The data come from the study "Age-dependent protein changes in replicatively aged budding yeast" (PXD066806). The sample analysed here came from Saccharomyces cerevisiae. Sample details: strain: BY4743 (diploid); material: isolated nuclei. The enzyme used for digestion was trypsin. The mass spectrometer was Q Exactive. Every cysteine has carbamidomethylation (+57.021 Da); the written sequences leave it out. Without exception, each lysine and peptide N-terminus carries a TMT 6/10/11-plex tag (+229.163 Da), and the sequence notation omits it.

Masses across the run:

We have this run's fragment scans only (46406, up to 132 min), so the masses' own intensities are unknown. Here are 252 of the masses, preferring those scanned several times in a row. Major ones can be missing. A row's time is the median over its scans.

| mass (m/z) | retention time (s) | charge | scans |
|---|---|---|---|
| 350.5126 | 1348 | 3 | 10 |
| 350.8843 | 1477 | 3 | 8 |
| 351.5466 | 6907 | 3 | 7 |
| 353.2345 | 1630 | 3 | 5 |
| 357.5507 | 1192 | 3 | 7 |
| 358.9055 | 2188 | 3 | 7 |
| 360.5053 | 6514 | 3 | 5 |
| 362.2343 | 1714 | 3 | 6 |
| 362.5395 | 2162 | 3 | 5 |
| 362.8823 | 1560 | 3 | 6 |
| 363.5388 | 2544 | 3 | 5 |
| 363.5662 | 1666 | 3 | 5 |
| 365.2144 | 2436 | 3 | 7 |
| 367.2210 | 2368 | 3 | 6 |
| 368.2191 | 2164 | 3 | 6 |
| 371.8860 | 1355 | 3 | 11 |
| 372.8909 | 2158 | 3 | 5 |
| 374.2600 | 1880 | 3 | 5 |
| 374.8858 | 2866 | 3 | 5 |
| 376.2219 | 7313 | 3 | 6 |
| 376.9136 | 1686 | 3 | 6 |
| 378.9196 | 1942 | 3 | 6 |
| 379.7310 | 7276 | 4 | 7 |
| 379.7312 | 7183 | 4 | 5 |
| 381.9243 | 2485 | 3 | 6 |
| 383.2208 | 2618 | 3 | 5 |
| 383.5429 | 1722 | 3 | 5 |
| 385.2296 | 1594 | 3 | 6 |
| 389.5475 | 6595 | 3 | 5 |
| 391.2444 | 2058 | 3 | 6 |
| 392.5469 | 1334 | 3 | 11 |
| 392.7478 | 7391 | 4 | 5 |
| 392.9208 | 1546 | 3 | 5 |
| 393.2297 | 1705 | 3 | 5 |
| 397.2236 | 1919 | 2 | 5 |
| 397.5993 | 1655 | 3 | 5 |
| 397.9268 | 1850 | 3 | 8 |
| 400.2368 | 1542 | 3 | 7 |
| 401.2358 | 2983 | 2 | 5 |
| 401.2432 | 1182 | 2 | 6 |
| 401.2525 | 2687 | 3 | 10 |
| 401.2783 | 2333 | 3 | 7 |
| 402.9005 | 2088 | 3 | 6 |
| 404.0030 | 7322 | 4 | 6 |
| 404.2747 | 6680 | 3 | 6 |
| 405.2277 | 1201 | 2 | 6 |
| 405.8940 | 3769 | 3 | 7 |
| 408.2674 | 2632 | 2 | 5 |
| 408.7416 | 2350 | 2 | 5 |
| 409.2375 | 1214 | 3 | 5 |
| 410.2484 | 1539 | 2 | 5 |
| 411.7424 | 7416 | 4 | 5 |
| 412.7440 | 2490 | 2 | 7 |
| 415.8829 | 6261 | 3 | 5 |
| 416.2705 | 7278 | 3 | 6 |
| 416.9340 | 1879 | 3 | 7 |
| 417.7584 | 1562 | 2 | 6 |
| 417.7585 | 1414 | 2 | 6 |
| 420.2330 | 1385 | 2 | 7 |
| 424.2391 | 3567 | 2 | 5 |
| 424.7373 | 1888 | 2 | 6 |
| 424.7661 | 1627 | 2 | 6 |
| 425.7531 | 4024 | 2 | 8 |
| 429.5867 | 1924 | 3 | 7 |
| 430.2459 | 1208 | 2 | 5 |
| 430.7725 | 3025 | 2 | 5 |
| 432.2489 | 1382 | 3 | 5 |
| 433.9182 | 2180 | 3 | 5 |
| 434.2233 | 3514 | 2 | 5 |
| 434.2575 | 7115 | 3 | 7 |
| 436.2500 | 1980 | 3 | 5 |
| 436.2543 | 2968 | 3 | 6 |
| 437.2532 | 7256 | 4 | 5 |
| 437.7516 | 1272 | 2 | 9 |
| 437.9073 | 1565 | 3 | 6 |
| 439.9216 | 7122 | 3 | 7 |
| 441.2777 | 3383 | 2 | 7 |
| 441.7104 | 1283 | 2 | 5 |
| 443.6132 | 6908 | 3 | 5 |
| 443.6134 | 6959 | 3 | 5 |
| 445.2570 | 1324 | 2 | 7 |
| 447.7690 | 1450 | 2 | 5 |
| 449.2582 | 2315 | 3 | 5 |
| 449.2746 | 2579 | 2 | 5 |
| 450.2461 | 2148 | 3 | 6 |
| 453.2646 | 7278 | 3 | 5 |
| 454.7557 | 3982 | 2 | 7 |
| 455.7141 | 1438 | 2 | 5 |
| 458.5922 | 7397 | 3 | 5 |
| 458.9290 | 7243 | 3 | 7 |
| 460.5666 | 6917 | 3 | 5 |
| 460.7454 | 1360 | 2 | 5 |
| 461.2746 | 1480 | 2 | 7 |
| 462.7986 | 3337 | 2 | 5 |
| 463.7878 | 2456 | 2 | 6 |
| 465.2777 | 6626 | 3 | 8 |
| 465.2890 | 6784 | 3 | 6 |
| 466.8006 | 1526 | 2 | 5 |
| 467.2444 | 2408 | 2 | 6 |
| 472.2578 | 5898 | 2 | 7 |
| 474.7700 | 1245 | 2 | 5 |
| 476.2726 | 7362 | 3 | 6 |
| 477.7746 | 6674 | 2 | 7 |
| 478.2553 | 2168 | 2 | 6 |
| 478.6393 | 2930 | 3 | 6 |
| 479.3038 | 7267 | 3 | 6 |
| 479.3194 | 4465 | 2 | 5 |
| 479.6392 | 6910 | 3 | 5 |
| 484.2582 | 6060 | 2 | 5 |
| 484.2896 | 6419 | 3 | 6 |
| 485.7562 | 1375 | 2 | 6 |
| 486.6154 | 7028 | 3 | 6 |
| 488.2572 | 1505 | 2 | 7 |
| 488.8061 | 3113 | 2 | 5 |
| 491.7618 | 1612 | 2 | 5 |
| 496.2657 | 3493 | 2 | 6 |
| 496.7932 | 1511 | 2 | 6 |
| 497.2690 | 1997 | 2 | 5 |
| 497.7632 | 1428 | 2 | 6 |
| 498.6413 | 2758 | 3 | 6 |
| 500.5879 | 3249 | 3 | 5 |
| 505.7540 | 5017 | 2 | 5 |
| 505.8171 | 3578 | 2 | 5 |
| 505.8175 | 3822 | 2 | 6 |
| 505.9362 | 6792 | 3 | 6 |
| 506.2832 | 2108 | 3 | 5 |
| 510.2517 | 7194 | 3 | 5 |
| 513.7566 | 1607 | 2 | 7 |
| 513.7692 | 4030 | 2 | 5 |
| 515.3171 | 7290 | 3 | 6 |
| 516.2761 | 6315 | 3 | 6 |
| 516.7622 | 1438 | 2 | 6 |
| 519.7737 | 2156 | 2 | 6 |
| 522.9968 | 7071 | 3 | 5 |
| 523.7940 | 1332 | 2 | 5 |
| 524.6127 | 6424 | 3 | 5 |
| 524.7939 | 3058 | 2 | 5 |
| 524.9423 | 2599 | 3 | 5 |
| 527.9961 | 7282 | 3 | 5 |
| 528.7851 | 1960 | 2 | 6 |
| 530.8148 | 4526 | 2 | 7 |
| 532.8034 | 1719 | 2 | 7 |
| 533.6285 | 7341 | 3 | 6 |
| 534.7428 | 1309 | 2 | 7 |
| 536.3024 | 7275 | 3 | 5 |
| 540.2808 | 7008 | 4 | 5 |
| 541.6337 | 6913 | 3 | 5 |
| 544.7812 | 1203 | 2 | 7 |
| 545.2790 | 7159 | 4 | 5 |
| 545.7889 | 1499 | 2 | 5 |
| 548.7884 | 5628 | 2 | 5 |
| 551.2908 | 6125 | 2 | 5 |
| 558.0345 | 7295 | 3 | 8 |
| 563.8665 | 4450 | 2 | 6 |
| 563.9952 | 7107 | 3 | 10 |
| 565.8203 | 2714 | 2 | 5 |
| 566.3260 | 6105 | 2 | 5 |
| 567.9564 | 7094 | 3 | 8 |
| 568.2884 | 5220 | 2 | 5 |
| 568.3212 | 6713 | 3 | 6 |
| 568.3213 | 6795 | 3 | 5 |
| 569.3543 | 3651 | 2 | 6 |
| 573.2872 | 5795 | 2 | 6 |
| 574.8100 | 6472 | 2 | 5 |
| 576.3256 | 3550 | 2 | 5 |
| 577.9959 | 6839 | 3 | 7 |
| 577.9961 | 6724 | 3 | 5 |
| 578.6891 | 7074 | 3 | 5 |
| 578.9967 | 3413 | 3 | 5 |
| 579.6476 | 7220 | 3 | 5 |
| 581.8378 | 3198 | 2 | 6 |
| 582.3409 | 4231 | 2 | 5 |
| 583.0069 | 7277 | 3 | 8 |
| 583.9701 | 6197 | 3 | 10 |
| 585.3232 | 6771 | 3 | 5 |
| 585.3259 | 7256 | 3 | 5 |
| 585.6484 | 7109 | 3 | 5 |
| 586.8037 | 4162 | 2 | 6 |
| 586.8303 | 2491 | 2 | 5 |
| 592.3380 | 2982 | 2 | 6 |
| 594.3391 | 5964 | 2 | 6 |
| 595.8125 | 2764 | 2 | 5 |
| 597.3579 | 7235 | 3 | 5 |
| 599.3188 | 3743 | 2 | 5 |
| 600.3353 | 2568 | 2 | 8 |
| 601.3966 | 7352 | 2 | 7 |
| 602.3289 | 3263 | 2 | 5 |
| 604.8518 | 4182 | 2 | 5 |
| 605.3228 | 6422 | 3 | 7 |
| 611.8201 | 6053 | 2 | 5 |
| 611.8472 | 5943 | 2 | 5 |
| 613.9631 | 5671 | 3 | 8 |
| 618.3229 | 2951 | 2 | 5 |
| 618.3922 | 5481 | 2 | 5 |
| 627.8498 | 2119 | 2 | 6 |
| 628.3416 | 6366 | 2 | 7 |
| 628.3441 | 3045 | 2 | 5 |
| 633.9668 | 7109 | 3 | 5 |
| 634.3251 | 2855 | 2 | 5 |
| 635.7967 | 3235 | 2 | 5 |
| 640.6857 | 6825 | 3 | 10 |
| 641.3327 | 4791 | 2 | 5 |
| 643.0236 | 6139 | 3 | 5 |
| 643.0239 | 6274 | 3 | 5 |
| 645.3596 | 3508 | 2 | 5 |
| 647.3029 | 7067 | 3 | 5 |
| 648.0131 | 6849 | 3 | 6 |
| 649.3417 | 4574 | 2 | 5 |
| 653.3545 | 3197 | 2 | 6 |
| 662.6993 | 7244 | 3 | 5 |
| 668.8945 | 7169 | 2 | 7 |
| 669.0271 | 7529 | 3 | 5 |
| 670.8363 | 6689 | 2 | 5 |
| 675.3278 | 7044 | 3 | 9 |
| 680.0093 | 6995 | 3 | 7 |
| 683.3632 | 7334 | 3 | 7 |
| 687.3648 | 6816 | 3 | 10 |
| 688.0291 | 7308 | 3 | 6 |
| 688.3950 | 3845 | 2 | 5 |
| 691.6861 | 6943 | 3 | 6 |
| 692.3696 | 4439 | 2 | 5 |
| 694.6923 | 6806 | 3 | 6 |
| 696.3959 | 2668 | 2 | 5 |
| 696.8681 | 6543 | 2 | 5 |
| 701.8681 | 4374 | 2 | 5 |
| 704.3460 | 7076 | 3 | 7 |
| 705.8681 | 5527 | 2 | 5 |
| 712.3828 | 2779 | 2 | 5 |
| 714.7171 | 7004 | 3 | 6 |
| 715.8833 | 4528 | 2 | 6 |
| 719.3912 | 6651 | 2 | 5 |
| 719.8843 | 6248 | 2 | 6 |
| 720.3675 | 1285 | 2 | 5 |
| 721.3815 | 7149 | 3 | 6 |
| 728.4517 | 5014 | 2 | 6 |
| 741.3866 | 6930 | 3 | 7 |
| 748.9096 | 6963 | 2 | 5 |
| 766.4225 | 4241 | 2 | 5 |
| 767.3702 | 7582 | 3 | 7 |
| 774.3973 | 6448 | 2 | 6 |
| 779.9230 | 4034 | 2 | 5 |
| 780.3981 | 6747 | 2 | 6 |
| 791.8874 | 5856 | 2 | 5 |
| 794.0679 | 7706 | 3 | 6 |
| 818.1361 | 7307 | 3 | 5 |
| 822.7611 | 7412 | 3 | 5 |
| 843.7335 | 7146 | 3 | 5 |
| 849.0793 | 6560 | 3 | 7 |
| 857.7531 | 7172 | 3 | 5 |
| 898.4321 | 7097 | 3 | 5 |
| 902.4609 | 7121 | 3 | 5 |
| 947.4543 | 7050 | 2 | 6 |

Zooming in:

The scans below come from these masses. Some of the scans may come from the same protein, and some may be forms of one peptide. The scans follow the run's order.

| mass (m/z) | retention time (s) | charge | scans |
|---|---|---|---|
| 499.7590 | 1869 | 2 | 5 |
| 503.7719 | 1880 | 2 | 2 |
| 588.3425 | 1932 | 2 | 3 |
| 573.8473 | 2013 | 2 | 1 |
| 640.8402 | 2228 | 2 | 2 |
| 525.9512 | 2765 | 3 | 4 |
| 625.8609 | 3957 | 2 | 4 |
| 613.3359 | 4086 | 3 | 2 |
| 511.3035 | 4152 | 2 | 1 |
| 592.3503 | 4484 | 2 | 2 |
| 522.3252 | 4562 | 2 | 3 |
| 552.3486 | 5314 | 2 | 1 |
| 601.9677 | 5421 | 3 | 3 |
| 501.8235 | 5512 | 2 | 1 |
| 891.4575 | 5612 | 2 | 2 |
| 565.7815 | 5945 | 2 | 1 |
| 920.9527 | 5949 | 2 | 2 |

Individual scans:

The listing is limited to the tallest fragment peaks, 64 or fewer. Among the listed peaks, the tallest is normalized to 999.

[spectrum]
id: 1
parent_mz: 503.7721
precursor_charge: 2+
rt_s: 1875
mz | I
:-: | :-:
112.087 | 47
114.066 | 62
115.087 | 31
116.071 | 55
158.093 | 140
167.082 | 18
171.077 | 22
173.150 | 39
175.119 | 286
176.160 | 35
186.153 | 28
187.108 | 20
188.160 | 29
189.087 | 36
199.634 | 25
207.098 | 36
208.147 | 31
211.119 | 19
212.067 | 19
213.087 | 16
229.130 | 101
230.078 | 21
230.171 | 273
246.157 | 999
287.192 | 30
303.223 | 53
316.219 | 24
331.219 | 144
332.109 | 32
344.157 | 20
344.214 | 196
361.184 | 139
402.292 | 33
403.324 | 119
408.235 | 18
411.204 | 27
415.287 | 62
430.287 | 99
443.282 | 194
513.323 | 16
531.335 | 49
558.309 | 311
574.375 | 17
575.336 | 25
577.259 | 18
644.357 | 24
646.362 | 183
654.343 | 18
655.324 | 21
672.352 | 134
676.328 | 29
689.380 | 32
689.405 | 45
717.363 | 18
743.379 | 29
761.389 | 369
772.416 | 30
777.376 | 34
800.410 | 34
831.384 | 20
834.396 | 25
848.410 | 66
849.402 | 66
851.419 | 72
Fragment assignments:
m/z 175.119: y1
m/z 246.157: y2
m/z 361.184: y3
m/z 577.259: y5
m/z 676.328: y6
m/z 331.219: b1
m/z 430.287: b2
m/z 531.335: b3
m/z 646.362: b4
m/z 761.389: b5
m/z 158.093: y1-NH3
m/z 229.130: y2-NH3
m/z 344.157: y3-NH3
m/z 513.323: b3-H2O
m/z 743.379: b5-H2O
m/z 303.223: a1
m/z 402.292: a2
m/z 332.109: int. TDD
m/z 112.087: immonium R-NH3
m/z 230.171: cleaved tag
Top candidate: TVTDDAR [99%]
Protein: Large ribosomal subunit protein eL18B (RPL18B, P0CX50)

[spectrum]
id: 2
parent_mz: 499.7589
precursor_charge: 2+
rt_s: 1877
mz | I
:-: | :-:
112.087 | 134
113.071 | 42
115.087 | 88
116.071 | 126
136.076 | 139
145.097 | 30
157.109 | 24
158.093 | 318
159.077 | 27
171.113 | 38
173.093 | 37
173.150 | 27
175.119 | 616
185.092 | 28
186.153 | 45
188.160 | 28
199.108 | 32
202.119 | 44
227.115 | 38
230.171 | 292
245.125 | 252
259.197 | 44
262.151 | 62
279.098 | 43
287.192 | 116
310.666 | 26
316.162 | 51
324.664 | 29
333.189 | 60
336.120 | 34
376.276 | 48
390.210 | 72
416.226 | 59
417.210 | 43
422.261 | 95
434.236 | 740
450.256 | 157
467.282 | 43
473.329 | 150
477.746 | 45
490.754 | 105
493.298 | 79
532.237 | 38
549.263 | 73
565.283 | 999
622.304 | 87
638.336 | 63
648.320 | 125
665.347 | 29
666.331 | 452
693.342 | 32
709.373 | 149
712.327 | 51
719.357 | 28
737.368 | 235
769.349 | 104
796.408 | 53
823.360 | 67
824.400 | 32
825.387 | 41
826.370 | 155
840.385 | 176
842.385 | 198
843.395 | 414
Fragment assignments:
m/z 175.119: y1
m/z 262.151: y2
m/z 333.189: y3
m/z 434.236: y4
m/z 549.263: y5
m/z 712.327: y6
m/z 287.192: b1
m/z 450.256: b2
m/z 565.283: b3
m/z 666.331: b4
m/z 737.368: b5
m/z 824.400: b6
m/z 157.109: y1-H2O
m/z 158.093: y1-NH3
m/z 245.125: y2-NH3
m/z 316.162: y3-NH3
m/z 416.226: y4-H2O
m/z 417.210: y4-NH3
m/z 532.237: y5-NH3
m/z 648.320: b4-H2O
m/z 719.357: b5-H2O
m/z 259.197: a1
m/z 422.261: a2
m/z 638.336: a4
m/z 709.373: a5
m/z 796.408: a6
m/z 490.754: precursor-H2O 2+
m/z 145.097: int. TA-CO
m/z 159.077: int. AS
m/z 173.093: int. TA
m/z 279.098: int. YD
m/z 112.087: immonium R-NH3
m/z 136.076: immonium Y
m/z 230.171: cleaved tag
Top candidate: GYDTASR [99%]
Protein: Mitochondrial phosphate carrier protein (MIR1, P23641)

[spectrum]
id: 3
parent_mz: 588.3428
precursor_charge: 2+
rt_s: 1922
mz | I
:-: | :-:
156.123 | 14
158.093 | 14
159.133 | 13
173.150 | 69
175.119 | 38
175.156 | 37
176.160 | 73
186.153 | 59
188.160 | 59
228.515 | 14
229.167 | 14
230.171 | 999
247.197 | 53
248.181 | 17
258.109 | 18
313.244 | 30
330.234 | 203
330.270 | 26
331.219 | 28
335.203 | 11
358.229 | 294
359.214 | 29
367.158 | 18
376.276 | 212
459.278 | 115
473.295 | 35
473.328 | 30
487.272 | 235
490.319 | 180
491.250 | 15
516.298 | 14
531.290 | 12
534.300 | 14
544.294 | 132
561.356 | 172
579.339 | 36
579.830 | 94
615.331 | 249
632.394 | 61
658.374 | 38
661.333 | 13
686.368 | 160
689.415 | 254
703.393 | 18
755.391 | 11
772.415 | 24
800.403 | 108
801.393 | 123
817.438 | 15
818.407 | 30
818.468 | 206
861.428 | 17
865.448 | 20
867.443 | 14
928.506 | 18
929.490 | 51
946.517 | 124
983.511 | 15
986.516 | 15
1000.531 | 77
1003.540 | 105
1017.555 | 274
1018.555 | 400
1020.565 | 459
Fragment assignments:
m/z 376.276: y1
m/z 490.319: y2
m/z 561.356: y3
m/z 632.394: y4
m/z 689.415: y5
m/z 358.229: b1
m/z 487.272: b2
m/z 544.294: b3
m/z 615.331: b4
m/z 686.368: b5
m/z 473.295: y2-NH3
m/z 330.234: a1
m/z 459.278: a2
m/z 516.298: a3
m/z 658.374: a5
m/z 579.339: precursor-H2O 2+
m/z 579.830: precursor-NH3 2+
m/z 258.109: int. EGA
m/z 230.171: cleaved tag
Top candidate: QEGAANK [99%]
Protein: Large ribosomal subunit protein eL18B (RPL18B, P0CX50)

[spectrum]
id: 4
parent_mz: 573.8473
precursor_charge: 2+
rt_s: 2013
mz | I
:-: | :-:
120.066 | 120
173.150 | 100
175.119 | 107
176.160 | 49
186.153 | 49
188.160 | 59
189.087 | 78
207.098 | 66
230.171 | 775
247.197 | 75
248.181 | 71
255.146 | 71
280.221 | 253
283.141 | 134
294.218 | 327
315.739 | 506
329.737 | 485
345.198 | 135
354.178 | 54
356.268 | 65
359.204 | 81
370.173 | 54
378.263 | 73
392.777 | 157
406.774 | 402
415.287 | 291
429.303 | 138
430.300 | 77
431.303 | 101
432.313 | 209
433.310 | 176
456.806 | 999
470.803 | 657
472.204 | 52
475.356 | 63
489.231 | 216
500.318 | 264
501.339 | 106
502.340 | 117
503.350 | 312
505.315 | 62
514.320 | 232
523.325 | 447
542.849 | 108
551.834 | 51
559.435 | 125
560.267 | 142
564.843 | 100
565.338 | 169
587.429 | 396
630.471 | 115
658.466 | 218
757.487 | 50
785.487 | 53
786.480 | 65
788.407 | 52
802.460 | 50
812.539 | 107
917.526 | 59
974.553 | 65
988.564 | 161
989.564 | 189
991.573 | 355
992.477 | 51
Fragment assignments:
m/z 120.066: y1
m/z 207.098: y2
m/z 489.231: y5
m/z 560.267: y6
m/z 587.429: b1
m/z 658.466: b2
m/z 812.539: b4
m/z 406.774: b4 2+
m/z 470.803: b5 2+
m/z 514.320: b6 2+
m/z 189.087: y2-H2O
m/z 472.204: y5-NH3
m/z 505.315: b6-H2O 2+
m/z 559.435: a1
m/z 630.471: a2
m/z 564.843: precursor-H2O 2+
m/z 565.338: precursor-NH3 2+
m/z 283.141: int. PGQ
m/z 354.178: int. APGQ
m/z 370.173: int. PGQS
m/z 230.171: cleaved tag
Top candidate: KAPGQST [95%]
Protein: Mitochondrial phosphate carrier protein (MIR1, P23641)

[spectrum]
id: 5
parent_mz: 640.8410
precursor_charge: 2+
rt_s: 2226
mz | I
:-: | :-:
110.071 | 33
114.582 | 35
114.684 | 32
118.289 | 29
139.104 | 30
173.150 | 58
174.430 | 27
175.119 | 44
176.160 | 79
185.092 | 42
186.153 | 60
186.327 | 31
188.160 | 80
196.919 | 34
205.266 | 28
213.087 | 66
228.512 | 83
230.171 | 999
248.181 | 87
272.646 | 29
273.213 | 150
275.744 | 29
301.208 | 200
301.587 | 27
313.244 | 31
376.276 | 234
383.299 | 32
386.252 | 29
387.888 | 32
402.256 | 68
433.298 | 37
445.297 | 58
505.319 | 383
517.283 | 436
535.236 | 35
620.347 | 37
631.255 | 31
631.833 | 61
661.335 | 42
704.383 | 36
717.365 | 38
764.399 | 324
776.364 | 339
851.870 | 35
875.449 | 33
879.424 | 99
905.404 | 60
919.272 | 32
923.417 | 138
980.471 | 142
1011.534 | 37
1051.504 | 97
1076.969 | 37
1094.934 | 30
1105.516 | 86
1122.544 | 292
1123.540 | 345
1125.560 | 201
Fragment assignments:
m/z 376.276: y1
m/z 505.319: y2
m/z 620.347: y3
m/z 764.399: y5
m/z 879.424: y6
m/z 980.471: y7
m/z 301.208: b1
m/z 402.256: b2
m/z 517.283: b3
m/z 661.335: b5
m/z 776.364: b6
m/z 905.404: b7
m/z 273.213: a1
m/z 631.833: precursor-H2O 2+
m/z 230.171: cleaved tag
Top candidate: ATDGSDEK [99%]
Protein: Glutamate decarboxylase (GAD1, Q04792)

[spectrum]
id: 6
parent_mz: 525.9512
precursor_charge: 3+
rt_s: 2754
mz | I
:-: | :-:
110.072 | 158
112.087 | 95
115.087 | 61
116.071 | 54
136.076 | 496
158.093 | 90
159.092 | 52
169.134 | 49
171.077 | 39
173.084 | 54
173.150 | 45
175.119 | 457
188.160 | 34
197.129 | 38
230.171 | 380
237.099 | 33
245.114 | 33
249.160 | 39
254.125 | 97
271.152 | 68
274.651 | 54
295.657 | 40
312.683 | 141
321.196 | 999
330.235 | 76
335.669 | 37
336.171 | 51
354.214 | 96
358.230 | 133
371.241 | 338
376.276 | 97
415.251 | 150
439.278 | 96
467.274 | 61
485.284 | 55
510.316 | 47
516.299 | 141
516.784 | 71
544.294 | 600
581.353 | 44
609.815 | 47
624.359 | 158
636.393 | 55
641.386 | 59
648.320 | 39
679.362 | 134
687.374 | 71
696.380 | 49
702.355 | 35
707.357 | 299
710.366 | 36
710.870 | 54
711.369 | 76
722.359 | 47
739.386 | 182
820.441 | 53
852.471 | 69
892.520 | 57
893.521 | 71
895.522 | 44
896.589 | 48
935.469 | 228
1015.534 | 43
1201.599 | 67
Fragment assignments: no ion series assigned
Top candidate: not identified

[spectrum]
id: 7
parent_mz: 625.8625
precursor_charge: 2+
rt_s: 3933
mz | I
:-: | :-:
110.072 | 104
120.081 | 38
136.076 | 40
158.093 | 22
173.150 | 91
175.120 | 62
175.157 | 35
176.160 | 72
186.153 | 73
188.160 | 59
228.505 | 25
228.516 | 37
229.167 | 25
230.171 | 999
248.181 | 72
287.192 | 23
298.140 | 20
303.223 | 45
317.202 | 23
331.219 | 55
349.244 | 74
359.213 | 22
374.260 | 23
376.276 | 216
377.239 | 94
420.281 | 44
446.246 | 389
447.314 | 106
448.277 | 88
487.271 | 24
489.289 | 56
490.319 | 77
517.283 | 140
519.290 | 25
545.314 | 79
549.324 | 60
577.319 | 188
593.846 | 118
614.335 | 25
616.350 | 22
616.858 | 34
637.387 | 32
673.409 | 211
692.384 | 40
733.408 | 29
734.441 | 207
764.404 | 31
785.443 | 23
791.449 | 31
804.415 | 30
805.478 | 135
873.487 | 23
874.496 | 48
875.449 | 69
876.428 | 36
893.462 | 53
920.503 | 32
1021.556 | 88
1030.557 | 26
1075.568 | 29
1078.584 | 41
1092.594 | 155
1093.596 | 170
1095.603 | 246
Fragment assignments:
m/z 376.276: y1
m/z 490.319: y2
m/z 637.387: y3
m/z 734.441: y4
m/z 805.478: y5
m/z 920.503: y6
m/z 331.219: b1
m/z 446.246: b2
m/z 517.283: b3
m/z 614.335: b4
m/z 875.449: b6
m/z 359.213: y4-NH3 2+
m/z 303.223: a1
m/z 489.289: a3
m/z 616.858: precursor-H2O 2+
m/z 120.081: immonium F
m/z 230.171: cleaved tag
Top candidate: TDAPFNK [99%]
Protein: Large ribosomal subunit protein eL18B (RPL18B, P0CX50)

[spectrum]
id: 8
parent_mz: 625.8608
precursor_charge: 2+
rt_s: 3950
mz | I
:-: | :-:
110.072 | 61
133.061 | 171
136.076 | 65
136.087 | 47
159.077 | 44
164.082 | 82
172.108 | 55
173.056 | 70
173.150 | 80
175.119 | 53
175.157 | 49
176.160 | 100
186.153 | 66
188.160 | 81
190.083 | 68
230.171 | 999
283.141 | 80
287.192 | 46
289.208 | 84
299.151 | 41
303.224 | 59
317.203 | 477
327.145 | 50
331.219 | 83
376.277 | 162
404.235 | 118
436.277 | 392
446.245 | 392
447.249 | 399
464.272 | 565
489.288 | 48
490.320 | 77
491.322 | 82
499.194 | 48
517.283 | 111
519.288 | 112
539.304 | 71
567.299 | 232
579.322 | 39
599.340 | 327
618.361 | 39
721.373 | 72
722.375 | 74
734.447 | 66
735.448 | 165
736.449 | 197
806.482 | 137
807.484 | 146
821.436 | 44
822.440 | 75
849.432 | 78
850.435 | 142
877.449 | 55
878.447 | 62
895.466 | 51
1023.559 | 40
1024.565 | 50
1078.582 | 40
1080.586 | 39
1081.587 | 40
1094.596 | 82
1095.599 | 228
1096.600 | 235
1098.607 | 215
Fragment assignments:
m/z 376.277: y1
m/z 490.320: y2
m/z 734.447: y4
m/z 331.219: b1
m/z 446.245: b2
m/z 517.283: b3
m/z 303.224: a1
m/z 489.288: a3
m/z 230.171: cleaved tag
Top candidate: TDAPFNK [45%]
Protein: Large ribosomal subunit protein eL18B (RPL18B, P0CX50), if the peptide is right

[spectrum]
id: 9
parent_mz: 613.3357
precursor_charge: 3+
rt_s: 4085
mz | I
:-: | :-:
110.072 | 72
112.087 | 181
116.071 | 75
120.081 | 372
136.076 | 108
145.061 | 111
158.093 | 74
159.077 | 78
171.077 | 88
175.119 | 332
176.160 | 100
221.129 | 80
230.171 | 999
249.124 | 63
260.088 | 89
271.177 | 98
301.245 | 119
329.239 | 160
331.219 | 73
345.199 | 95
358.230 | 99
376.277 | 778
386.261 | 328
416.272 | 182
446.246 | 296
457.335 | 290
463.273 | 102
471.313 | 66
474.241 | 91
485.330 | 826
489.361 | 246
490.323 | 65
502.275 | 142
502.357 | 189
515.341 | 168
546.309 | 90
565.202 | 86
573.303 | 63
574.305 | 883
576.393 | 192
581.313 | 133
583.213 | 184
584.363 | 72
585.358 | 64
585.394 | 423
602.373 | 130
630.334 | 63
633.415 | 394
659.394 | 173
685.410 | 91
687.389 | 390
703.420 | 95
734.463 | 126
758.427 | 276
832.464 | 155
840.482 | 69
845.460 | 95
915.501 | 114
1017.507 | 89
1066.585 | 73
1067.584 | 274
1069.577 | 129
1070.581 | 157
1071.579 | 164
Fragment assignments:
m/z 376.277: y1
m/z 489.361: y2
m/z 576.393: y3
m/z 633.415: y4
m/z 734.463: y5
m/z 331.219: b1
m/z 446.246: b2
m/z 574.305: b3
m/z 687.389: b4
m/z 758.427: b5
m/z 845.460: b6
m/z 1017.507: b8
m/z 546.309: a3
m/z 659.394: a4
m/z 260.088: int. SGD
m/z 230.171: cleaved tag
Top candidate: TDQIASGDSTGSIK [99%]
Protein: U3 small nucleolar RNA-associated protein 4 (UTP4, Q06679)

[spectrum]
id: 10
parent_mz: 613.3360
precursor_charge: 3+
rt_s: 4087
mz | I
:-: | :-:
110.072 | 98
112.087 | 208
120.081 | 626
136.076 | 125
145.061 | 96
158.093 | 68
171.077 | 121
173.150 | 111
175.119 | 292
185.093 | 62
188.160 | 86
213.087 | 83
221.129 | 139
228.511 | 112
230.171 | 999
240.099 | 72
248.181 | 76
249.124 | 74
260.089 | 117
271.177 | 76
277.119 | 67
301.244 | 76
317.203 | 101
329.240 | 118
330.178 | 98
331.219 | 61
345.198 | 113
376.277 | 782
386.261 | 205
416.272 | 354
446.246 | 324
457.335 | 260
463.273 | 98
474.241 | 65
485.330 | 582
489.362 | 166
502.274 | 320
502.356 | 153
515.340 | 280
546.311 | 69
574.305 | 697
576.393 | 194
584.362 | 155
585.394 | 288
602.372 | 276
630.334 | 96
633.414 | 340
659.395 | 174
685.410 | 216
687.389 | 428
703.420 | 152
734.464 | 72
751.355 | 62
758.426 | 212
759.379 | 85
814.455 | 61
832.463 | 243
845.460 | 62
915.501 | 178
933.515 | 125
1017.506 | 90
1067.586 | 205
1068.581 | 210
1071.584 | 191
Same precursor as scan 9 and at about the same time. Shared peaks include that scan's b5, b6, b8, y1, y2, y3, y4 and y5.
Fragment assignments:
m/z 376.277: y1
m/z 489.362: y2
m/z 576.393: y3
m/z 633.414: y4
m/z 734.464: y5
m/z 331.219: b1
m/z 446.246: b2
m/z 574.305: b3
m/z 687.389: b4
m/z 758.426: b5
m/z 845.460: b6
m/z 1017.506: b8
m/z 546.311: a3
m/z 659.395: a4
m/z 260.089: int. SGD
m/z 230.171: cleaved tag
Top candidate: TDQIASGDSTGSIK [99%]
Protein: U3 small nucleolar RNA-associated protein 4 (UTP4, Q06679)

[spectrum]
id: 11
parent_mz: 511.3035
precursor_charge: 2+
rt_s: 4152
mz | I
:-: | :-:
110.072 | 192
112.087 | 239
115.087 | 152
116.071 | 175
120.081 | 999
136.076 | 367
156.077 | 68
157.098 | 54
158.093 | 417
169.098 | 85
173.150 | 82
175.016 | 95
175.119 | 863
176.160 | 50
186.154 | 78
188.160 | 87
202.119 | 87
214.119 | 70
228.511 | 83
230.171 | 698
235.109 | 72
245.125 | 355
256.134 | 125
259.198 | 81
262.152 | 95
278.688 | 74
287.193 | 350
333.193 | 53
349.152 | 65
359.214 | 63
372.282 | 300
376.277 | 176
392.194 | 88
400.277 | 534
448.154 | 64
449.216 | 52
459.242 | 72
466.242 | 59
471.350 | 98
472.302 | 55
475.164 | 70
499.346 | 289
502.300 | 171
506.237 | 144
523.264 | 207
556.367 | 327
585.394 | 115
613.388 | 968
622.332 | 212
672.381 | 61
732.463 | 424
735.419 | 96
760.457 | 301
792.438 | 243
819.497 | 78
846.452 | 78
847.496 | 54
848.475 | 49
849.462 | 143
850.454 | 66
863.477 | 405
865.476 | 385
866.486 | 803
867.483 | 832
Fragment assignments:
m/z 175.119: y1
m/z 262.152: y2
m/z 466.242: y4
m/z 523.264: y5
m/z 622.332: y6
m/z 735.419: y7
m/z 287.193: b1
m/z 400.277: b2
m/z 499.346: b3
m/z 556.367: b4
m/z 613.388: b5
m/z 760.457: b6
m/z 847.496: b7
m/z 158.093: y1-NH3
m/z 245.125: y2-NH3
m/z 392.194: y3-NH3
m/z 449.216: y4-NH3
m/z 506.237: y5-NH3
m/z 259.198: a1
m/z 372.282: a2
m/z 471.350: a3
m/z 585.394: a5
m/z 732.463: a6
m/z 819.497: a7
m/z 502.300: precursor-H2O 2+
m/z 157.098: int. VG
m/z 214.119: int. VGG
m/z 235.109: int. FS
m/z 349.152: int. GGFS
m/z 112.087: immonium R-NH3
m/z 120.081: immonium F
m/z 230.171: cleaved tag
Top candidate: GLVGGFSR [99%]
Protein: Mitochondrial phosphate carrier protein (MIR1, P23641)

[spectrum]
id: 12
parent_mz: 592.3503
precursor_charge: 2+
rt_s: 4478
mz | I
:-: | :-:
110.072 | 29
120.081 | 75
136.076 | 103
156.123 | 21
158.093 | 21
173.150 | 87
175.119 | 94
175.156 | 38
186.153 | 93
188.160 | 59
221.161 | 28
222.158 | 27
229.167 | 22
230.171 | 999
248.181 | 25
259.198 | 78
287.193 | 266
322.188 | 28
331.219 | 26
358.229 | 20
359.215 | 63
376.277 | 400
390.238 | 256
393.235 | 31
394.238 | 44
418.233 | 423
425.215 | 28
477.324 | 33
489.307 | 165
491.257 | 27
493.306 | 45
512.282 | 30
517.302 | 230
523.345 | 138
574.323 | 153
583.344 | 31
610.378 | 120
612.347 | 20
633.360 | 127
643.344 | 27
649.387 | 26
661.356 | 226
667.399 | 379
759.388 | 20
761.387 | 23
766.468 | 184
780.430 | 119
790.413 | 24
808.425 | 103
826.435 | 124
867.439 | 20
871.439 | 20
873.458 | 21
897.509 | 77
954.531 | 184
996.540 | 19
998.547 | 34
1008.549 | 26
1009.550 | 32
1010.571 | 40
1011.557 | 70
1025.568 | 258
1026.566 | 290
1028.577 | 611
Fragment assignments:
m/z 376.277: y1
m/z 523.345: y2
m/z 610.378: y3
m/z 667.399: y4
m/z 766.468: y5
m/z 897.509: y6
m/z 287.193: b1
m/z 418.233: b2
m/z 517.302: b3
m/z 574.323: b4
m/z 661.356: b5
m/z 808.425: b6
m/z 649.387: y4-H2O
m/z 643.344: b5-H2O
m/z 790.413: b6-H2O
m/z 259.198: a1
m/z 390.238: a2
m/z 489.307: a3
m/z 633.360: a5
m/z 780.430: a6
m/z 583.344: precursor-H2O 2+
m/z 120.081: immonium F
m/z 230.171: cleaved tag
Top candidate: GMVGSFK [99%]
Protein: Mitochondrial phosphate carrier protein (MIR1, P23641)

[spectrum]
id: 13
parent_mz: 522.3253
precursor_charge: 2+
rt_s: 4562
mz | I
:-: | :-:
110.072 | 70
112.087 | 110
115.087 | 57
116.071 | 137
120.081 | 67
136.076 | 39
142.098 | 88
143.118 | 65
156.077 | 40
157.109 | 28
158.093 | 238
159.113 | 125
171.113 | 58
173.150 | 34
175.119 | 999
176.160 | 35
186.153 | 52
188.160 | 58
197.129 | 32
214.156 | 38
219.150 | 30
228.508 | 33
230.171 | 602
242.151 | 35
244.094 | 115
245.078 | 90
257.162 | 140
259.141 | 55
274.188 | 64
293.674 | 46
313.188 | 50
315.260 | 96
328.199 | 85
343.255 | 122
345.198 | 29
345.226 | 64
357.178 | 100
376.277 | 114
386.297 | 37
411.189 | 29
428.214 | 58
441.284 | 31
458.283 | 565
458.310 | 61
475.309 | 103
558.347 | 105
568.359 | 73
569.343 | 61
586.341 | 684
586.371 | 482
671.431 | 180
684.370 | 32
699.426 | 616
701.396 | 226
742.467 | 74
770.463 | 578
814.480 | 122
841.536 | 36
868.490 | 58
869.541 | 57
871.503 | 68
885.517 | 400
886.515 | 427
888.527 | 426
Fragment assignments:
m/z 175.119: y1
m/z 274.188: y2
m/z 345.226: y3
m/z 458.310: y4
m/z 586.371: y5
m/z 701.396: y6
m/z 343.255: b1
m/z 458.283: b2
m/z 586.341: b3
m/z 699.426: b4
m/z 770.463: b5
m/z 157.109: y1-H2O
m/z 158.093: y1-NH3
m/z 257.162: y2-NH3
m/z 328.199: y3-NH3
m/z 441.284: y4-NH3
m/z 569.343: y5-NH3
m/z 684.370: y6-NH3
m/z 315.260: a1
m/z 558.347: a3
m/z 671.431: a4
m/z 742.467: a5
m/z 143.118: int. AV-CO
m/z 171.113: int. AV
m/z 214.156: int. QL-CO
m/z 242.151: int. QL
m/z 244.094: int. DQ
m/z 313.188: int. QLA
m/z 357.178: int. DQL
m/z 428.214: int. DQLA
m/z 112.087: immonium R-NH3
m/z 230.171: cleaved tag
Top candidate: LDQLAVR [99%]
Protein: Large ribosomal subunit protein eL18B (RPL18B, P0CX50)

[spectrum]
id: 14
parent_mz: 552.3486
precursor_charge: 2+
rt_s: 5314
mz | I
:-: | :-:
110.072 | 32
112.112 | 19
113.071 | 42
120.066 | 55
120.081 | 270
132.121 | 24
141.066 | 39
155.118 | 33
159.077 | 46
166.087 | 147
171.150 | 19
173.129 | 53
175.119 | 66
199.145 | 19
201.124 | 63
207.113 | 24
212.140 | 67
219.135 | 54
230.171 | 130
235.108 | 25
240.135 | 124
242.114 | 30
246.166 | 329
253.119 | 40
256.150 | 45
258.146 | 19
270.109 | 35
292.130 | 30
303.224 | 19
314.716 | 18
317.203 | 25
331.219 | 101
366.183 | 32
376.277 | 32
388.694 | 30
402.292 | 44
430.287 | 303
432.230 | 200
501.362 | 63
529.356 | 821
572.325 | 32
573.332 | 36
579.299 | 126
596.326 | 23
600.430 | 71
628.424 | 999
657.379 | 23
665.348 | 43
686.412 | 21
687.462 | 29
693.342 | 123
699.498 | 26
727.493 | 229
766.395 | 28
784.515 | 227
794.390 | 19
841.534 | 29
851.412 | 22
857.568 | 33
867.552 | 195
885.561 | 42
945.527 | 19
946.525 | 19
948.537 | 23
Fragment assignments:
m/z 120.066: y1
m/z 219.135: y2
m/z 331.219: b1
m/z 430.287: b2
m/z 529.356: b3
m/z 628.424: b4
m/z 727.493: b5
m/z 784.515: b6
m/z 885.561: b7
m/z 201.124: y2-H2O
m/z 867.552: b7-H2O
m/z 303.224: a1
m/z 402.292: a2
m/z 501.362: a3
m/z 600.430: a4
m/z 699.498: a5
m/z 857.568: a7
m/z 141.066: int. GT-H2O
m/z 159.077: int. GT
m/z 171.150: int. VV-CO
m/z 199.145: int. VV
m/z 240.135: int. VGT-H2O
m/z 258.146: int. VGT
m/z 230.171: cleaved tag
Top candidate: TVVVVGTVT [99%]
Protein: Large ribosomal subunit protein eL18B (RPL18B, P0CX50)

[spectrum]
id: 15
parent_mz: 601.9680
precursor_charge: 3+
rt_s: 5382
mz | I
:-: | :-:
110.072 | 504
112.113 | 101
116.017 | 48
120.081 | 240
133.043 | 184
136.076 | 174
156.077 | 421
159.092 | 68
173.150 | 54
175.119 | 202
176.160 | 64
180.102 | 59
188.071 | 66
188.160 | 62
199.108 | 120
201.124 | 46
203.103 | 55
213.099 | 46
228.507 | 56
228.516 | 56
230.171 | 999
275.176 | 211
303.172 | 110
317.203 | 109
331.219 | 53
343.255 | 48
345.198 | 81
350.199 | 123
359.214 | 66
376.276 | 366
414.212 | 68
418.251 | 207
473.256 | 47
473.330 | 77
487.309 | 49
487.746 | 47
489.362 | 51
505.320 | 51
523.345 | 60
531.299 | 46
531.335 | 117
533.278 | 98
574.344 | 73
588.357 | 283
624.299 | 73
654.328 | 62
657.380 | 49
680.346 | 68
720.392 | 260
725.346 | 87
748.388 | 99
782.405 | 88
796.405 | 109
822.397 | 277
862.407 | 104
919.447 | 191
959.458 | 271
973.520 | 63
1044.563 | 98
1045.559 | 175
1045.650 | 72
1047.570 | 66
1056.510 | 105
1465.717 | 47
Fragment assignments:
m/z 156.077: y1
m/z 213.099: y2
m/z 862.407: y9
m/z 959.458: y10
m/z 1056.510: y11
m/z 317.203: b1
m/z 418.251: b2
m/z 531.335: b3
m/z 588.357: b4
m/z 748.388: b5
m/z 720.392: a5
m/z 110.072: immonium H
m/z 133.043: immonium C(cam)
m/z 230.171: cleaved tag
Top candidate: STLGCPPTIEIGGGGH + a sodium ion in place of a proton (+21.982 Da) (site open) [90%]
Protein: Mitochondrial phosphate carrier protein (MIR1, P23641)

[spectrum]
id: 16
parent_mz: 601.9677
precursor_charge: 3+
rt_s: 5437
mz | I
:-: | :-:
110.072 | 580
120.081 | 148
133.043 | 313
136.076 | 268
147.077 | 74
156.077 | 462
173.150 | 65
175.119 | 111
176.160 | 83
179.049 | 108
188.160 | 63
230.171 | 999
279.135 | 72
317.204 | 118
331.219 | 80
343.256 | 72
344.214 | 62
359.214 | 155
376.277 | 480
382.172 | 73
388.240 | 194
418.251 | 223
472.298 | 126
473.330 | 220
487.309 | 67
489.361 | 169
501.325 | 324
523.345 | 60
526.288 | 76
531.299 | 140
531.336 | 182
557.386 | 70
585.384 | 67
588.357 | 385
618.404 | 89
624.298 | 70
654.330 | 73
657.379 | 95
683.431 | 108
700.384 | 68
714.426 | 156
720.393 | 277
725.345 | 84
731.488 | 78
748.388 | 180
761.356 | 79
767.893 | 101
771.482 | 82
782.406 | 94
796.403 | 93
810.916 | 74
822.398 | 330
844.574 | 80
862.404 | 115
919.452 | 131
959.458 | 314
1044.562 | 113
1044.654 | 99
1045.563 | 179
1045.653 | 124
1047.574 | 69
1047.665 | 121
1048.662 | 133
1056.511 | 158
The same precursor as scan 15. The peaks in common include scan 15's b2, b3, b4, b5, y1, y9, y10 and y11.
Fragment assignments:
m/z 156.077: y1
m/z 761.356: y8
m/z 862.404: y9
m/z 959.458: y10
m/z 1056.511: y11
m/z 317.204: b1
m/z 418.251: b2
m/z 531.336: b3
m/z 588.357: b4
m/z 748.388: b5
m/z 720.393: a5
m/z 110.072: immonium H
m/z 133.043: immonium C(cam)
m/z 230.171: cleaved tag
Top candidate: STLGCPPTIEIGGGGH with a sodium ion in place of a proton (+21.982 Da) (unlocalised) [90%]
Protein: Mitochondrial phosphate carrier protein (MIR1, P23641)

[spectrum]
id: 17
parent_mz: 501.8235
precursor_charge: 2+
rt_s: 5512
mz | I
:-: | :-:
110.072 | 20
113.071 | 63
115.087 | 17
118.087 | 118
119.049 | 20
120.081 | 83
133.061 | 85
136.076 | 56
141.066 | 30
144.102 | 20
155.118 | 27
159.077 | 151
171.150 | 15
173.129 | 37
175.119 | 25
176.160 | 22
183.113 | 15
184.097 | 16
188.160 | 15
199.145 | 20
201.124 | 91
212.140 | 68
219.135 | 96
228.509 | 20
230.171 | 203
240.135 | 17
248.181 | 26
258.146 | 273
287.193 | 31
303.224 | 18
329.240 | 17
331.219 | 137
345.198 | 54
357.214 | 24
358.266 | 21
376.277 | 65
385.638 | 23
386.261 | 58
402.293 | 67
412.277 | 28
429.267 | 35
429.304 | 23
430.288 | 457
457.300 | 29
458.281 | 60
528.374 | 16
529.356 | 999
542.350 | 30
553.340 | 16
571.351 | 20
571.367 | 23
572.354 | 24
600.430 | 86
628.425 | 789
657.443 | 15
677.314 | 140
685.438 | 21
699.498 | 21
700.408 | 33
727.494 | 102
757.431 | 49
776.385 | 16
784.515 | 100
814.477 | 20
Against scan 14, the neutral mass is about 101.05 Da lighter. The peaks in common include scan 14's b1, b2, b3, b4, b5 and b6. Shifted by that mass: that scan's y2 to 118.087 (y1 here).
Fragment assignments:
m/z 118.087: y1
m/z 219.135: y2
m/z 331.219: b1
m/z 430.288: b2
m/z 529.356: b3
m/z 628.425: b4
m/z 727.494: b5
m/z 784.515: b6
m/z 201.124: y2-H2O
m/z 258.146: y3-H2O
m/z 357.214: y4-H2O
m/z 412.277: b2-H2O
m/z 303.224: a1
m/z 402.293: a2
m/z 600.430: a4
m/z 699.498: a5
m/z 141.066: int. GT-H2O
m/z 159.077: int. GT
m/z 171.150: int. VV-CO
m/z 199.145: int. VV
m/z 230.171: cleaved tag
Top candidate: TVVVVGTV [99%]
Protein: Large ribosomal subunit protein eL18B (RPL18B, P0CX50)

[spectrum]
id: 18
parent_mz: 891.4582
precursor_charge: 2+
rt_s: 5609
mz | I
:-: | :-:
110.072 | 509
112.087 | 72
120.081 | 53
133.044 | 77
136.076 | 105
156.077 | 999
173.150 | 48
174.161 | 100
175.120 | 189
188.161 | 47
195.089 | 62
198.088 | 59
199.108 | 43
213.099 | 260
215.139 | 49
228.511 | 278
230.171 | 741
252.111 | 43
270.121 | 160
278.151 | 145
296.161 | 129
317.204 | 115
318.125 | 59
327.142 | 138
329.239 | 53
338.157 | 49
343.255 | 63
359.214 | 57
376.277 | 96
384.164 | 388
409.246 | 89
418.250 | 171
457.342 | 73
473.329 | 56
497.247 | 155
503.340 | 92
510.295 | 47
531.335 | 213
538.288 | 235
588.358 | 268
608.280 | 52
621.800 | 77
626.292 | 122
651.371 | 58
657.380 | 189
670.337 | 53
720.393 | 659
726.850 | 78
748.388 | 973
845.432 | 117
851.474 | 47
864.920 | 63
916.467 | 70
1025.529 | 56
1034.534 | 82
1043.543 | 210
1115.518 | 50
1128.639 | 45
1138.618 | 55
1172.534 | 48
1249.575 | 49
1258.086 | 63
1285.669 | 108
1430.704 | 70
Against scan 16, this peptide measures about 21.98 Da lighter. Recurring here: scan 16's b1, b2, b3, b4, b5 and y1. Moved by the same mass: that scan's y11 to 1034.534.
Fragment assignments:
m/z 156.077: y1
m/z 213.099: y2
m/z 270.121: y3
m/z 327.142: y4
m/z 384.164: y5
m/z 497.247: y6
m/z 626.292: y7
m/z 1034.534: y11
m/z 317.204: b1
m/z 418.250: b2
m/z 531.335: b3
m/z 588.358: b4
m/z 748.388: b5
m/z 1043.543: b8
m/z 1285.669: b10
m/z 195.089: y2-H2O
m/z 252.111: y3-H2O
m/z 608.280: y7-H2O
m/z 1025.529: b8-H2O
m/z 1138.618: b9-H2O
m/z 503.340: a3
m/z 720.393: a5
m/z 199.108: int. PT
m/z 215.139: int. TL
m/z 278.151: int. PPT-H2O
m/z 296.161: int. PPT
m/z 409.246: int. PPTI
m/z 538.288: int. PPTIE
m/z 651.371: int. PPTIEI
m/z 110.072: immonium H
m/z 133.044: immonium C(cam)
m/z 230.171: cleaved tag
Top candidate: STLGCPPTIEIGGGGH [99%]
Protein: Mitochondrial phosphate carrier protein (MIR1, P23641)

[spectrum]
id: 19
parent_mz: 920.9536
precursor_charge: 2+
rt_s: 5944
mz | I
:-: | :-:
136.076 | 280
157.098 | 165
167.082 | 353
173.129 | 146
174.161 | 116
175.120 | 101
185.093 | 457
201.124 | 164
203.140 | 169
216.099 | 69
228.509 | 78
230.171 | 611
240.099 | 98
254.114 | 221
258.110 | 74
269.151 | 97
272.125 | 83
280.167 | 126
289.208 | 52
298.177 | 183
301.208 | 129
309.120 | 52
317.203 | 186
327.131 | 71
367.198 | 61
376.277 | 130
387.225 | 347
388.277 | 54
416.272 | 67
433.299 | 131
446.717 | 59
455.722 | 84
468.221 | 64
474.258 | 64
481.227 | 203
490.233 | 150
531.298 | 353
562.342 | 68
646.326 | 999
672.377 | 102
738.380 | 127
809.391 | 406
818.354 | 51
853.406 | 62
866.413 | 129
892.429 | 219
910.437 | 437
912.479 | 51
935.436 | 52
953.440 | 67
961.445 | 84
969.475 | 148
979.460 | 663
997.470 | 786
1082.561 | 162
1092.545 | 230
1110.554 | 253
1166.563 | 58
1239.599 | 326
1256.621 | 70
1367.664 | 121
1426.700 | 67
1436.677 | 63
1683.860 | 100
Fragment assignments:
m/z 203.140: y2
m/z 387.225: y4
m/z 474.258: y5
m/z 317.203: b1
m/z 416.272: b2
m/z 531.298: b3
m/z 646.326: b4
m/z 809.391: b5
m/z 910.437: b6
m/z 997.470: b7
m/z 1110.554: b8
m/z 1239.599: b9
m/z 1367.664: b10
m/z 892.429: b6-H2O
m/z 979.460: b7-H2O
m/z 1092.545: b8-H2O
m/z 1436.677: b11-H2O
m/z 289.208: a1
m/z 388.277: a2
m/z 969.475: a7
m/z 1082.561: a8
m/z 157.098: int. SP-CO
m/z 167.082: int. SP-H2O
m/z 173.129: int. SI-CO
m/z 185.093: int. SP
m/z 201.124: int. SI
m/z 216.099: int. QS
m/z 240.099: int. EQ-H2O
m/z 254.114: int. SPS-H2O
m/z 258.110: int. EQ
m/z 272.125: int. SPS
m/z 280.167: int. PSI-H2O
m/z 298.177: int. PSI
m/z 136.076: immonium Y
m/z 230.171: cleaved tag
Top candidate: SVDDYTSIEQSPSIA [99%]
Protein: Nucleoporin NUP157 (NUP157, P40064)

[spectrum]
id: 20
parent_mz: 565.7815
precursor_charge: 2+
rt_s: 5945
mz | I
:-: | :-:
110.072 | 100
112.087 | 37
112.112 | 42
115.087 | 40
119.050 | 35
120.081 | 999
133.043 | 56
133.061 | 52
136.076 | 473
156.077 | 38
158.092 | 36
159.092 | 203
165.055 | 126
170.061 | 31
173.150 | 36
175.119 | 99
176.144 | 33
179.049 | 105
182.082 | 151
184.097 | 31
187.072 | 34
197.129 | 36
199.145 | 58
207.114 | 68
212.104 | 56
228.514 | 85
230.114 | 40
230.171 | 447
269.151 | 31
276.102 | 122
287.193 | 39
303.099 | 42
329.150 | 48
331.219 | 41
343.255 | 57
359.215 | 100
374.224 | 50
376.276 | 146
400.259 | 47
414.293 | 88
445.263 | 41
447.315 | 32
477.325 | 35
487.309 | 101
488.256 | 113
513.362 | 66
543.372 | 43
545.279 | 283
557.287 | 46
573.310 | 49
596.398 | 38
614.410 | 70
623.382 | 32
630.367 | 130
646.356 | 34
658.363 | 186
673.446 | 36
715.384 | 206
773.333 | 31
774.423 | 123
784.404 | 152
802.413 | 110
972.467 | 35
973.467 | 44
Fragment assignments:
m/z 182.082: y1
m/z 329.150: y2
m/z 359.215: b1
m/z 488.256: b2
m/z 545.279: b3
m/z 658.363: b4
m/z 715.384: b5
m/z 802.413: b6
m/z 784.404: b6-H2O
m/z 331.219: a1
m/z 630.367: a4
m/z 774.423: a6
m/z 187.072: int. EG
m/z 120.081: immonium F
m/z 136.076: immonium Y
m/z 230.171: cleaved tag
Top candidate: EEGIGSFY [99%]
Protein: Mitochondrial phosphate carrier protein (MIR1, P23641)

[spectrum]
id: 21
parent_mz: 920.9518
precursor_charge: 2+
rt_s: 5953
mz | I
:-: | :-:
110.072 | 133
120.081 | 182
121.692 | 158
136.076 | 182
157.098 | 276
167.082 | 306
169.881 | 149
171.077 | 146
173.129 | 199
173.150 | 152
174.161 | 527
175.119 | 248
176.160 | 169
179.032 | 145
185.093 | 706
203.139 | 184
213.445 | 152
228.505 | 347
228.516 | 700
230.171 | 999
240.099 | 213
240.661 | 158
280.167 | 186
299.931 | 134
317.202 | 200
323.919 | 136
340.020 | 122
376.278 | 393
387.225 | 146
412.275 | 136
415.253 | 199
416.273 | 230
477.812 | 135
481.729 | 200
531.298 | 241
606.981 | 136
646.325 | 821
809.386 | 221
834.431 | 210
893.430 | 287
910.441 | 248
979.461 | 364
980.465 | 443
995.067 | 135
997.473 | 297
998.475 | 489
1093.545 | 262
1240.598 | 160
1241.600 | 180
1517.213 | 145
The same precursor as scan 19 and at about the same time. The peaks in common include scan 19's b2, b3, b4, b5, b6, b7, y2 and y4.
Fragment assignments:
m/z 203.139: y2
m/z 387.225: y4
m/z 317.202: b1
m/z 416.273: b2
m/z 531.298: b3
m/z 646.325: b4
m/z 809.386: b5
m/z 910.441: b6
m/z 997.473: b7
m/z 979.461: b7-H2O
m/z 136.076: immonium Y
m/z 230.171: cleaved tag
m/z 980.465: b7-H2O iso1
Top candidate: SVDDYTSIEQSPSIA [99%]
Protein: Nucleoporin NUP157 (NUP157, P40064)

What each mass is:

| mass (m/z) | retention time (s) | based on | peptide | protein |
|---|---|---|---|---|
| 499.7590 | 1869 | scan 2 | GYDTASR | MIR1 |
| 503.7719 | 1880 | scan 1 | TVTDDAR | RPL18B |
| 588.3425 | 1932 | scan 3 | QEGAANK | RPL18B |
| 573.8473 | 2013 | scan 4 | KAPGQST | MIR1 |
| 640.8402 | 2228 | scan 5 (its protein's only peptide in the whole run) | ATDGSDEK | GAD1 (rests on one peptide) |
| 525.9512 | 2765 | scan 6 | unknown | - |
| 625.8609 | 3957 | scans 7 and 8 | TDAPFNK | RPL18B |
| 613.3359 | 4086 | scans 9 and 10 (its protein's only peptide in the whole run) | TDQIASGDSTGSIK | UTP4 (rests on one peptide) |
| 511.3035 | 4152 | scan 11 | GLVGGFSR | MIR1 |
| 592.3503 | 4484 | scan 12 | GMVGSFK | MIR1 |
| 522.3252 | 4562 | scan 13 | LDQLAVR | RPL18B |
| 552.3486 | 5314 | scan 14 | TVVVVGTVT | RPL18B |
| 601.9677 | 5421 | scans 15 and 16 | STLGCPPTIEIGGGGH + a sodium ion in place of a proton (+21.982 Da) (site open) | MIR1 |
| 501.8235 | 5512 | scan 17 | TVVVVGTV | RPL18B |
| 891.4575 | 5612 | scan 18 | STLGCPPTIEIGGGGH | MIR1 |
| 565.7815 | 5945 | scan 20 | EEGIGSFY | MIR1 |
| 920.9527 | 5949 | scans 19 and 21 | SVDDYTSIEQSPSIA | NUP157 |

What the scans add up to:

- Scans 1, 3, 7, 13, 14 and 17: 6 peptides of Large ribosomal subunit protein eL18B (RPL18B, P0CX50). These scans cover residues 40-46, 73-92 and 124-130 of its 186 residues. Scan 8 may belong here too.
- Scans 2, 4, 11, 12, 15, 16, 18 and 20: 6 peptides of Mitochondrial phosphate carrier protein (MIR1, P23641). These scans cover residues 55-61, 106-112, 152-159, 163-170, 247-253 and 296-311 of its 311 residues.